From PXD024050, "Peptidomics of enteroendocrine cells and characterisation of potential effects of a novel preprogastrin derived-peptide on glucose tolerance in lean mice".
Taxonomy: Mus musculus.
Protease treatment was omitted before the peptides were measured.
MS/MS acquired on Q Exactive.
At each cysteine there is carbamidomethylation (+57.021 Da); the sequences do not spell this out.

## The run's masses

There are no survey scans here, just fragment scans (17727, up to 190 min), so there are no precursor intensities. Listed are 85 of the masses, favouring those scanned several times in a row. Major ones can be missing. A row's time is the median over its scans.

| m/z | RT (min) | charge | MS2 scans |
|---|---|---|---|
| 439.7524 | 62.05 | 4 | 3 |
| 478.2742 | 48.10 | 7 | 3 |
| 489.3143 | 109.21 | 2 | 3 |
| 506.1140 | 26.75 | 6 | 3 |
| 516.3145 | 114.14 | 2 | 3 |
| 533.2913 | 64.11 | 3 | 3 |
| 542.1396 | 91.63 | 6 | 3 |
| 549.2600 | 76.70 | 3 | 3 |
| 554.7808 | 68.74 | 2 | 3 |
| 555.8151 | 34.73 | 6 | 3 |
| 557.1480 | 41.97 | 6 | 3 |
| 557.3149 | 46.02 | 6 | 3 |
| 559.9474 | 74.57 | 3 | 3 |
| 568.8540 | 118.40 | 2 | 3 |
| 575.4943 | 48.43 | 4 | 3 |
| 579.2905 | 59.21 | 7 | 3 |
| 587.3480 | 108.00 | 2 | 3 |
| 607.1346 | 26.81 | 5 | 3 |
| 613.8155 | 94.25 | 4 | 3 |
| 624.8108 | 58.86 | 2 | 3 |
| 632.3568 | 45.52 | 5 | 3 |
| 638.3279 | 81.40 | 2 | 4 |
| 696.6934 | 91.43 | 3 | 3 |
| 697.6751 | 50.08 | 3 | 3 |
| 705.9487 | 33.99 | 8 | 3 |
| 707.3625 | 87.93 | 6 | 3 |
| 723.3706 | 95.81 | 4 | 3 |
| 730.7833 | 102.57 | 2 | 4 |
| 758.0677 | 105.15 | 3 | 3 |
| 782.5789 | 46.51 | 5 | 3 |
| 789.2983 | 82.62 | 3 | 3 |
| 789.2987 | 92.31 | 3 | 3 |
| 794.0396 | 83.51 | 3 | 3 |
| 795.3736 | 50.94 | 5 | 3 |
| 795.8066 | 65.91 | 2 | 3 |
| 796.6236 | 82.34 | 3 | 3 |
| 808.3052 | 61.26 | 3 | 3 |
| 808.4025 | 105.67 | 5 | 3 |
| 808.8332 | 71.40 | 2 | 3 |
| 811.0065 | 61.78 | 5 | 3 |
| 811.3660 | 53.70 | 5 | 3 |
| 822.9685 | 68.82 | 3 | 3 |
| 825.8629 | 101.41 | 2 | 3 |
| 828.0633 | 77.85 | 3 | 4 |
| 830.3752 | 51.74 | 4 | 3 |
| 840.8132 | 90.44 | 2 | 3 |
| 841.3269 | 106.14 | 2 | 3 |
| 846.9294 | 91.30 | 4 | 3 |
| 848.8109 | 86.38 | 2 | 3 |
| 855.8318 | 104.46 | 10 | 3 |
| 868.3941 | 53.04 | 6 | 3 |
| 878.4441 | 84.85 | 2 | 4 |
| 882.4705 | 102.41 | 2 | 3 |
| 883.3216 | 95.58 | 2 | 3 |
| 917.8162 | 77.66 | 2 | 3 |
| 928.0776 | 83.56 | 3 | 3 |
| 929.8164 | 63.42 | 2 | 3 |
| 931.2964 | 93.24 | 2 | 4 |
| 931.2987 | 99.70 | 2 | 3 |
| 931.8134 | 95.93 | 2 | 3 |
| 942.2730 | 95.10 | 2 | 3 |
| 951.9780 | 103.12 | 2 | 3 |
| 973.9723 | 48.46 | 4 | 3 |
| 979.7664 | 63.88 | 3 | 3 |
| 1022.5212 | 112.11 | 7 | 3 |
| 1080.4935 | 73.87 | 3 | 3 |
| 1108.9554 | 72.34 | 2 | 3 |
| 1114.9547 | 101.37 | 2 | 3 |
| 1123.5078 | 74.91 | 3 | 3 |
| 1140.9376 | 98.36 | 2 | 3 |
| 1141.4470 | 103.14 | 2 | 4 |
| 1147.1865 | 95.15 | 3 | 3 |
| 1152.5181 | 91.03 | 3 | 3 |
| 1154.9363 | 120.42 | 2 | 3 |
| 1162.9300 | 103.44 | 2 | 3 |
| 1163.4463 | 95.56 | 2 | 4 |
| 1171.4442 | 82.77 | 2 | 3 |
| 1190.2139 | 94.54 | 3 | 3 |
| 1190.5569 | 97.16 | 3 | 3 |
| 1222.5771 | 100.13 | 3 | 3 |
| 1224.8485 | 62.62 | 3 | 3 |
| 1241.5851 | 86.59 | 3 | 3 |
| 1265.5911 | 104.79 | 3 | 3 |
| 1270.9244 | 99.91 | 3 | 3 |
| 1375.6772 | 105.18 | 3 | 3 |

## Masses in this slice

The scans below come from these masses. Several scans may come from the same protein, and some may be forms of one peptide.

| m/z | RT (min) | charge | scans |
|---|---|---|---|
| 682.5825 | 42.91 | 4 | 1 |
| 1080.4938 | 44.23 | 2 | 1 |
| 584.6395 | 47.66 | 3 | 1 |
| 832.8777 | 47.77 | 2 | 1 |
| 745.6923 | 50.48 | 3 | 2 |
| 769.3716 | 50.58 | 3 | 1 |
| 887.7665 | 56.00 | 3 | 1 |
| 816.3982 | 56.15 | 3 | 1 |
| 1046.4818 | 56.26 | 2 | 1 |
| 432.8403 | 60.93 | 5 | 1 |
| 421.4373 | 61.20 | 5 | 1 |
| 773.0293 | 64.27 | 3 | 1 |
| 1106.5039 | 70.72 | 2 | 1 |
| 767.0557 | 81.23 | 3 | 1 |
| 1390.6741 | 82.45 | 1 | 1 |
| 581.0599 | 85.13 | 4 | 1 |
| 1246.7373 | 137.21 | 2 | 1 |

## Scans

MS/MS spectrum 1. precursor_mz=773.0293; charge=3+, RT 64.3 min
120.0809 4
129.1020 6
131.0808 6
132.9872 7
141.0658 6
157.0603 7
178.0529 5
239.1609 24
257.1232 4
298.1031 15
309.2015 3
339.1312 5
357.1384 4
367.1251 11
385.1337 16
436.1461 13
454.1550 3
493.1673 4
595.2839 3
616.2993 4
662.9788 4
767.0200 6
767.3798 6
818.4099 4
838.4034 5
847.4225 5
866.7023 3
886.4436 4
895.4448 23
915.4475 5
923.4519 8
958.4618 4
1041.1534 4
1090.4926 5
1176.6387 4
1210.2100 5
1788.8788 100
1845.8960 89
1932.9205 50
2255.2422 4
Best match: (pyro)-QDASSGPGTNEDLEQRQFNKL (very likely)
Source protein: Gastrin (Gast, P48757)
What each peak is:
  120.0809 F immonium
  298.1031 b3
  357.1384 a4
  367.1251 b4-H2O
  385.1337 b4
  454.1550 b5-H2O
  767.0200 p-H2O^3
  767.3798 y12^2
  923.4519 y16^2
  958.4618 y17-NH3^2
  1788.8788 y15
  1845.8960 y16
  1932.9205 y17

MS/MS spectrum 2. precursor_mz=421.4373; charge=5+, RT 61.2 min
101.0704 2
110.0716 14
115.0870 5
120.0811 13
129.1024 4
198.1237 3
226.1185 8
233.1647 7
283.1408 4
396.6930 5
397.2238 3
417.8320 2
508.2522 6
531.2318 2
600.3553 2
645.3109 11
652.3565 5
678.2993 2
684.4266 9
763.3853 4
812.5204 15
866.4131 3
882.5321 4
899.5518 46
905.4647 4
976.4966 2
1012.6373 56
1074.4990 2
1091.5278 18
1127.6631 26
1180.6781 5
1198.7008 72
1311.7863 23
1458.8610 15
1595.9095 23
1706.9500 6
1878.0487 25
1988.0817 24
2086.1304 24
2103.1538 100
Best match: PQGPQHFIADLSKKQRPR (near certain)
Source protein: Gastrin (Gast, P48757)
What each peak is:
  101.0704 Q immonium
  110.0716 H immonium
  120.0811 F immonium
  198.1237 a2
  226.1185 b2
  283.1408 b3
  396.6930 b7^2
  417.8320 p-H2O^5
  508.2522 b5
  645.3109 b6
  684.4266 y5
  812.5204 y6
  882.5321 y7-NH3
  899.5518 y7
  905.4647 b8
  976.4966 b9
  1012.6373 y8
  1074.4990 b10-NH3
  1091.5278 b10
  1127.6631 y9
  1198.7008 y10
  1311.7863 y11
  1458.8610 y12
  1595.9095 y13
  1706.9500 y14-NH3
  1878.0487 y16
  1988.0817 y17-H2O
  2103.1538 p

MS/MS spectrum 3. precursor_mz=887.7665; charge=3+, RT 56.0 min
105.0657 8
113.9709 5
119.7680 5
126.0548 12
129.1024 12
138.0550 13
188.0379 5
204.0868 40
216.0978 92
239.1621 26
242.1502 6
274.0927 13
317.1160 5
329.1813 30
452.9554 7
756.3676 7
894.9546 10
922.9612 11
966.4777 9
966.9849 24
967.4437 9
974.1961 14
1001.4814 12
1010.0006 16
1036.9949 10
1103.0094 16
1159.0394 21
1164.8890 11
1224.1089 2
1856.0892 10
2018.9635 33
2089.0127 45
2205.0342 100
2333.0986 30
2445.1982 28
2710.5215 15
Best match: SQLQDASSGPGTNEDLEQRQFNKL-(amid) (very likely)
Source protein: Gastrin (Gast, P48757)
What each peak is:
  216.0978 b2
  242.1502 int QL
  329.1813 b3
  922.9612 y16^2
  966.4777 y17^2
  1001.4814 y18-NH3^2
  1010.0006 y18^2
  1036.9949 y19-NH3^2
  1103.0094 y20^2
  2018.9635 y18
  2205.0342 y20
  2333.0986 y21

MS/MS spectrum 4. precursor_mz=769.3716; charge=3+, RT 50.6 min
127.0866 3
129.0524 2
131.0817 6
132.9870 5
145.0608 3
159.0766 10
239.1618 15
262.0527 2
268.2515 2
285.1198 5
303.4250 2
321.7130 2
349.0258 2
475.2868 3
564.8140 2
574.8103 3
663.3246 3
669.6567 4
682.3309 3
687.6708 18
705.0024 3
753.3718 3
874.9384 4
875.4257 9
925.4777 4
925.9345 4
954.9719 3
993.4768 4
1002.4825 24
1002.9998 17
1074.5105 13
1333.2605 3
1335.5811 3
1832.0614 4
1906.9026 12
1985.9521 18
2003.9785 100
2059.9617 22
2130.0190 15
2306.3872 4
Best match: ASSGPGTNEDLEQRQFNKLGSA (very likely)
Source protein: Gastrin (Gast, P48757)
What each peak is:
  131.0817 a2
  145.0608 int SG
  159.0766 b2
  285.1198 b4-H2O
  475.2868 y5
  574.8103 y10^2
  687.6708 y19^3
  874.9384 y15^2
  993.4768 y18-H2O^2
  1002.4825 y18^2
  1074.5105 y20^2
  1906.9026 y17
  1985.9521 y18-H2O
  2003.9785 y18
  2130.0190 b20

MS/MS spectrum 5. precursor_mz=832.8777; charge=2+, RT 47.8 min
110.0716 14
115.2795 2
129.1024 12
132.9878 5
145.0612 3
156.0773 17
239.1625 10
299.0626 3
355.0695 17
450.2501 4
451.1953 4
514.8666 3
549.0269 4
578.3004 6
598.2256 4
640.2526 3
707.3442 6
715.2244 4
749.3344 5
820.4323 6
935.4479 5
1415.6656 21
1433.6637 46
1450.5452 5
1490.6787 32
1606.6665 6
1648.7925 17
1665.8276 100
Best match: SSGPGTNEDLEQRQF (near certain)
Source protein: Gastrin (Gast, P48757)
What each peak is:
  450.2501 y3
  578.3004 y4
  707.3442 y5
  820.4323 y6
  935.4479 y7
  1415.6656 y12-H2O
  1433.6637 y12
  1490.6787 y13

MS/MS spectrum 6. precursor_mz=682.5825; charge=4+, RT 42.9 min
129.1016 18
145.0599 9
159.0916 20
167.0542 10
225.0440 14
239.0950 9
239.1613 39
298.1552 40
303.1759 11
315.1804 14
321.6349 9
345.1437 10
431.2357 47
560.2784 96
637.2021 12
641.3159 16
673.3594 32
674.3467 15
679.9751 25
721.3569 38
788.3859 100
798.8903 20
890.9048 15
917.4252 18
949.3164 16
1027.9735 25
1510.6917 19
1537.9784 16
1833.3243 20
Best match: WKPRSQLQDASSGPGTNEDLEQRQ (very likely)
Source protein: Gastrin (Gast, P48757)
What each peak is:
  145.0599 int SG
  159.0916 W immonium
  298.1552 b2-NH3
  303.1759 y2
  315.1804 b2
  431.2357 y3
  560.2784 y4
  673.3594 y5
  721.3569 b13^2
  788.3859 y6
  917.4252 y7
  1027.9735 b19^2

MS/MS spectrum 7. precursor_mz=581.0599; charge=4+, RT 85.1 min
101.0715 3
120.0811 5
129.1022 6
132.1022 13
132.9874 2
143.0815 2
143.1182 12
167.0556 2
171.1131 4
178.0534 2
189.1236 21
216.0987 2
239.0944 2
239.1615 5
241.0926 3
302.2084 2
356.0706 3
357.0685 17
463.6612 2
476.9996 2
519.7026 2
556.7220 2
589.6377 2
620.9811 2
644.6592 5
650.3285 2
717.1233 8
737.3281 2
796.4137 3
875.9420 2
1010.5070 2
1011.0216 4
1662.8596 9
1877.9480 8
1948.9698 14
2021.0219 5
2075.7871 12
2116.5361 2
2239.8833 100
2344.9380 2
Best match: KETCFAEEGKKLVAASQAALGL (very likely)
Source protein: Albumin (ALB, P02768, Homo sapiens), a common contaminant
What each peak is:
  101.0715 Q immonium
  120.0811 F immonium
  132.1022 y1
  171.1131 y2-H2O
  189.1236 y2
  302.2084 y3
  650.3285 b18^3
  737.3281 b6
  796.4137 b14^2
  1010.5070 b19^2
  1662.8596 b15
  1877.9480 b17
  1948.9698 b18

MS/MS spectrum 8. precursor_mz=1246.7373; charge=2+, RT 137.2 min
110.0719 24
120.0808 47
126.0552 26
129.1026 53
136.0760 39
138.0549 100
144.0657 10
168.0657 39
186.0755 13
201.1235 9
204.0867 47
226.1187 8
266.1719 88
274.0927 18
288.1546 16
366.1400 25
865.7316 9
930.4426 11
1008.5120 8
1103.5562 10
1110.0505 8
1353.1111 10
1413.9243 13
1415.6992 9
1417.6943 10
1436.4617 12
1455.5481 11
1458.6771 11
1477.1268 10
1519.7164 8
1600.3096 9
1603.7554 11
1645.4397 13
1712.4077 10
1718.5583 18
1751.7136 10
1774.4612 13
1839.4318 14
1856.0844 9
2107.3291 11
Best match: not identified

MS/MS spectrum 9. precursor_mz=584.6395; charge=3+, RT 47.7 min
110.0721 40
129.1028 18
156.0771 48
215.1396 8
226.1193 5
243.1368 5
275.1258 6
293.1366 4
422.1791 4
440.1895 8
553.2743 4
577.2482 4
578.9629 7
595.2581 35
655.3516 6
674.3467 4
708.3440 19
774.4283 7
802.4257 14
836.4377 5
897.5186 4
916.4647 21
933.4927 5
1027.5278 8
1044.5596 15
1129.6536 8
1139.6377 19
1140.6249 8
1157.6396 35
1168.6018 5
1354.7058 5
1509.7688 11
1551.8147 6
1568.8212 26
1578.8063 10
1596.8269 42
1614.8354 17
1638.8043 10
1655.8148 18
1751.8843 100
Best match: LEQRQFNKLGSASHH (very likely)
Source protein: Gastrin (Gast, P48757)
What each peak is:
  110.0721 H immonium
  156.0771 y1
  215.1396 a2
  243.1368 b2
  275.1258 y2-H2O
  293.1366 y2
  577.2482 y6-H2O
  578.9629 p-NH3^3
  595.2581 y6
  655.3516 b5
  708.3440 y7
  774.4283 a6
  802.4257 b6
  836.4377 y8
  916.4647 b7
  1027.5278 b8-NH3
  1044.5596 b8
  1129.6536 a9
  1139.6377 b9-H2O
  1140.6249 b9-NH3
  1157.6396 b9
  1509.7688 y13
  1568.8212 a14
  1578.8063 b14-H2O
  1596.8269 b14
  1638.8043 y14

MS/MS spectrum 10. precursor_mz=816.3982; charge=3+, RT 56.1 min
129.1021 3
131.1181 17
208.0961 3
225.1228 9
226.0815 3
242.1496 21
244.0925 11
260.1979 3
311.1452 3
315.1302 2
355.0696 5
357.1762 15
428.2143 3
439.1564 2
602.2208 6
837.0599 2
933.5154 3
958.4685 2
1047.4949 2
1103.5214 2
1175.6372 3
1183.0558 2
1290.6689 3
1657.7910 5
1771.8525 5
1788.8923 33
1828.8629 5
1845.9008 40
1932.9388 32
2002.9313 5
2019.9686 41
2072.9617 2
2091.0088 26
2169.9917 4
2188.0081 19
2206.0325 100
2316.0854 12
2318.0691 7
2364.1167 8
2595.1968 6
Compared with scan 1, this peptide measures about 130.11 Da heavier. The peaks in common include scan 1's y15, y16 and y17. Moved by the same mass: that scan's b3 to 428.2143 (b4 here).
Best match: LQDASSGPGTNEDLEQRQFNKL (near certain)
Source protein: Gastrin (Gast, P48757)
What each peak is:
  225.1228 b2-NH3
  242.1496 b2
  244.0925 int QD
  260.1979 y2
  315.1302 int QDA
  357.1762 b3
  428.2143 b4
  933.5154 y7
  958.4685 y17-NH3^2
  1103.5214 y20^2
  1290.6689 y10
  1771.8525 y15-NH3
  1788.8923 y15
  1828.8629 y16-NH3
  1845.9008 y16
  1932.9388 y17
  2002.9313 y18-NH3
  2019.9686 y18
  2091.0088 y19
  2169.9917 b20-H2O
  2188.0081 b20
  2206.0325 y20
  2316.0854 b21

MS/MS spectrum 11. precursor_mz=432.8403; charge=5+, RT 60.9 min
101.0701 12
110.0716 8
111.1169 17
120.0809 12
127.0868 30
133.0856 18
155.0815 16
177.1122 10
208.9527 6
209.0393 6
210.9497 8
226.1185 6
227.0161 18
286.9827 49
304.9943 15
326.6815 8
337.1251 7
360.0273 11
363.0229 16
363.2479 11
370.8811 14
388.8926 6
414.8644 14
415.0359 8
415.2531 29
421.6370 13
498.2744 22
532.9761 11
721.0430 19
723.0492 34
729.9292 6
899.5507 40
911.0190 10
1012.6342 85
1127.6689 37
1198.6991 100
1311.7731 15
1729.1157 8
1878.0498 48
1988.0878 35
Compared with scan 2, this peptide measures about 57.02 Da heavier. Recurring here: scan 2's y7, y8, y9, y10, y11 and y16.
Best match: GPQGPQHFIADLSKKQRPR (near certain)
Source protein: Gastrin (Gast, P48757)
What each peak is:
  101.0701 Q immonium
  110.0716 H immonium
  120.0809 F immonium
  127.0868 a2
  155.0815 b2
  226.1185 int PQ
  729.9292 y12^2
  899.5507 y7
  911.0190 y15^2
  1012.6342 y8
  1127.6689 y9
  1198.6991 y10
  1311.7731 y11
  1878.0498 y16
  1988.0878 y17-H2O

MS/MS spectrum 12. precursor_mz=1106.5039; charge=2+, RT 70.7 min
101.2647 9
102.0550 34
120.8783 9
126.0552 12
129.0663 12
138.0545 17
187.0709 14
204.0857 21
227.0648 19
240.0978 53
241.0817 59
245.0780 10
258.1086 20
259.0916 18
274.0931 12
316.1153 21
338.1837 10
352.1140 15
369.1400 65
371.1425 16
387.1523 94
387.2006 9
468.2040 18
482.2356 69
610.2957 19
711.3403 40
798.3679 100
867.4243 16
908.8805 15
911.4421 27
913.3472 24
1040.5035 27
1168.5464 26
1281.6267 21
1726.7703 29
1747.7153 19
Best match: EQEVSDNELQELSTQGSRY (near certain)
Source protein: Clusterin (Clu, Q06890)
What each peak is:
  102.0550 a1
  240.0978 b2-H2O
  241.0817 b2-NH3
  258.1086 b2
  338.1837 y2
  369.1400 b3-H2O
  387.1523 b3
  468.2040 b4-H2O
  482.2356 y4
  610.2957 y5
  711.3403 y6
  798.3679 y7
  911.4421 y8
  913.3472 b8-H2O
  1040.5035 y9
  1168.5464 y10
  1281.6267 y11
  1726.7703 y15

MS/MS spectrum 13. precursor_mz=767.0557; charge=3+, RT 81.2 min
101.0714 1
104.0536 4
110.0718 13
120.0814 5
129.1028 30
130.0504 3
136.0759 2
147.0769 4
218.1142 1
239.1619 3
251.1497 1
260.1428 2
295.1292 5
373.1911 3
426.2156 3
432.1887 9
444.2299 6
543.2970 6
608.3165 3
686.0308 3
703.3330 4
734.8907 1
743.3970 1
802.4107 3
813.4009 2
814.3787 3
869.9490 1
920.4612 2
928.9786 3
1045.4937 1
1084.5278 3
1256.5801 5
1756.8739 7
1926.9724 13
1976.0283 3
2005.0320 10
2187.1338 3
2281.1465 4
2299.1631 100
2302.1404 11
Best match: (ac)-AMKAVCVLKGDGPVQGTIHFE (near certain)
Source protein: Superoxide dismutase [Cu-Zn] (Sod1, P08228)
What each peak is:
  101.0714 Q immonium
  104.0536 M immonium
  110.0718 H immonium
  120.0814 F immonium
  130.0504 y1-H2O
  295.1292 y2
  373.1911 b3
  426.2156 b4-H2O
  432.1887 y3
  444.2299 b4
  543.2970 b5
  608.3165 b11^2
  703.3330 b6
  734.8907 b14^2
  802.4107 b7
  813.4009 y7-H2O
  814.3787 y7-NH3
  869.9490 y16-H2O^2
  1084.5278 y10
  1256.5801 y12
  1756.8739 y16
  1926.9724 y18
  2005.0320 b19
  2299.1631 p

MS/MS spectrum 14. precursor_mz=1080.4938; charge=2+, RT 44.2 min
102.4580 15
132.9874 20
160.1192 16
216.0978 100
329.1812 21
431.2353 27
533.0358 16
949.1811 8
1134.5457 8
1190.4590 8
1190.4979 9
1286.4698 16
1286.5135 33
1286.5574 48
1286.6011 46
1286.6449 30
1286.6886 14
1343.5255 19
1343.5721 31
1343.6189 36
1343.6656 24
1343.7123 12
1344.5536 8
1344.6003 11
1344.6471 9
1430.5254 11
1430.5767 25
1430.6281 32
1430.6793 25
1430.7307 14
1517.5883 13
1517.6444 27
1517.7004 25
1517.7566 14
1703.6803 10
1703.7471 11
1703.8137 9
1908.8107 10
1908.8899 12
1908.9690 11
Compared with scan 3, this peptide measures about 501.30 Da lighter. Recurring here: scan 3's b2 and b3. Moved by the same mass: scan 3's y20 to 1703.7471 (y16 here).
Best match: SQLQDASSGPGTNEDLEQRQ (very likely)
Source protein: Gastrin (Gast, P48757)
What each peak is:
  216.0978 b2
  329.1812 b3
  431.2353 y3
  1286.6011 y11
  1343.6189 y12
  1517.7004 y14
  1703.7471 y16

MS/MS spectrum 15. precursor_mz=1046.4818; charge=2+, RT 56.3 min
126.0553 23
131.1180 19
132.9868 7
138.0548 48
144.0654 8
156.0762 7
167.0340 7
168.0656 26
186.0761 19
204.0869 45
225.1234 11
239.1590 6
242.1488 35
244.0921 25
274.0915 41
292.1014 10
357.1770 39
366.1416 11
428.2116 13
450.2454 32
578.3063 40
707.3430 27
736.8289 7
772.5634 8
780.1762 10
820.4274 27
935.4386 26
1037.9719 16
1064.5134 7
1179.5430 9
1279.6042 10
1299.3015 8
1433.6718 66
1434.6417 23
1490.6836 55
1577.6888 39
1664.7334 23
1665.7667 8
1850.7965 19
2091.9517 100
Relative to scan 10, this peptide measures about 355.22 Da lighter. Shared peaks include scan 10's b2, b3 and b4. Moved by the same mass: scan 10's y15 to 1433.6718 (y12 here), y16 to 1490.6836 (y13 here), y17 to 1577.6888 (y14 here), y18 to 1664.7334 (y15 here), y20 to 1850.7965 (y17 here).
Best match: LQDASSGPGTNEDLEQRQF (near certain)
Source protein: Gastrin (Gast, P48757)
What each peak is:
  225.1234 b2-NH3
  242.1488 b2
  244.0921 int QD
  357.1770 b3
  428.2116 b4
  450.2454 y3
  578.3063 y4
  707.3430 y5
  736.8289 y13-H2O^2
  820.4274 y6
  1037.9719 p-NH3^2
  1064.5134 y8
  1279.6042 y10
  1433.6718 y12
  1490.6836 y13
  1577.6888 y14
  1664.7334 y15
  1850.7965 y17
  2091.9517 p

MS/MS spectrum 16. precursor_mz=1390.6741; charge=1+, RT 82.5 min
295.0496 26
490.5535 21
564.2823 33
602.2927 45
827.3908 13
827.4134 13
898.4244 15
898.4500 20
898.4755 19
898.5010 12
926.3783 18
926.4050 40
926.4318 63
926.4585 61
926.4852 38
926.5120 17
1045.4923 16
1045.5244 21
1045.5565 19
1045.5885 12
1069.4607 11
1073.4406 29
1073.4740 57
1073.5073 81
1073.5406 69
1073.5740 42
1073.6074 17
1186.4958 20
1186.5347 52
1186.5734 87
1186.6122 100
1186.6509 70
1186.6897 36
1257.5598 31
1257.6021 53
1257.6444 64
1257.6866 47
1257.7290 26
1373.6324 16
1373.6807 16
Best match: (pyro)-QLGPQGPQHFIAD (near certain)
Source protein: Gastrin (Gast, P48757)
What each peak is:
  564.2823 b6
  602.2927 y5
  827.4134 y7
  926.4585 b9
  1045.5244 a10
  1073.5073 b10
  1186.6122 b11
  1257.6444 b12
  1373.6807 p-NH3

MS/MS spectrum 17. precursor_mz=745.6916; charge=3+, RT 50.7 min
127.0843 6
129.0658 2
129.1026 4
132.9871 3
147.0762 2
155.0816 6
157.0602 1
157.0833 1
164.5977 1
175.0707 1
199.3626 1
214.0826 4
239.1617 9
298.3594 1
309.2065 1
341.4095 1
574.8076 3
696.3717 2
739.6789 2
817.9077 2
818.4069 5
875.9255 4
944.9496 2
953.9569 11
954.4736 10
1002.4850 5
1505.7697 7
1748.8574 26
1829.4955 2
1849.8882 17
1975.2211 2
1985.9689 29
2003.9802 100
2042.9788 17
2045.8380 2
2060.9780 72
Relative to scan 4, the neutral mass is about 71.04 Da lighter. The peaks in common include that scan's y10^2, y18 and y18^2.
Best match: SSGPGTNEDLEQRQFNKLGSA (very likely)
Source protein: Gastrin (Gast, P48757)
What each peak is:
  147.0762 a2
  155.0816 int GP
  157.0602 b2-H2O
  175.0707 b2
  214.0826 b3-H2O
  574.8076 y10^2
  739.6789 p-H2O^3
  817.9077 y14^2
  944.9496 b17^2
  953.9569 y17^2
  1002.4850 y18^2
  1505.7697 y13
  1748.8574 y15
  1849.8882 y16
  1985.9689 y18-H2O
  2003.9802 y18
  2042.9788 y19-H2O
  2060.9780 y19

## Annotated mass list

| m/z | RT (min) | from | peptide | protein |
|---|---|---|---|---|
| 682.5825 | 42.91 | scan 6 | WKPRSQLQDASSGPGTNEDLEQRQ | Gast |
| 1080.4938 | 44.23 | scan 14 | SQLQDASSGPGTNEDLEQRQ | Gast |
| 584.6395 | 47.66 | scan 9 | LEQRQFNKLGSASHH | Gast |
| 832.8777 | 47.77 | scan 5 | SSGPGTNEDLEQRQF | Gast |
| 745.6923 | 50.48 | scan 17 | SSGPGTNEDLEQRQFNKLGSA | Gast |
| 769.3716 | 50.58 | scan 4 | ASSGPGTNEDLEQRQFNKLGSA | Gast |
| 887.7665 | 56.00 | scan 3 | SQLQDASSGPGTNEDLEQRQFNKL-(amid) | Gast |
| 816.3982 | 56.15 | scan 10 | LQDASSGPGTNEDLEQRQFNKL | Gast |
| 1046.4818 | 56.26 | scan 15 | LQDASSGPGTNEDLEQRQF | Gast |
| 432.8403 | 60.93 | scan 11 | GPQGPQHFIADLSKKQRPR | Gast |
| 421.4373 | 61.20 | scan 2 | PQGPQHFIADLSKKQRPR | Gast |
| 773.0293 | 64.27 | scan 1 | (pyro)-QDASSGPGTNEDLEQRQFNKL | Gast |
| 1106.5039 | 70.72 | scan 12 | EQEVSDNELQELSTQGSRY | Clu |
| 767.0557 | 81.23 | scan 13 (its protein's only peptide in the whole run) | (ac)-AMKAVCVLKGDGPVQGTIHFE | Sod1 (rests on one peptide) |
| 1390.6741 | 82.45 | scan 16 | (pyro)-QLGPQGPQHFIAD | Gast |
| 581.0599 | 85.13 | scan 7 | KETCFAEEGKKLVAASQAALGL | ALB of Homo sapiens, a contaminant |
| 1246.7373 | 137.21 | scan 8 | not assigned | - |

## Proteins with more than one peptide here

- Scans 1, 2, 3, 4, 5, 6, 9, 10, 11, 14, 15, 16 and 17: 13 peptides of Gastrin (Gast, P48757). These scans cover residues 23-56 and 59-79 of its 101 residues.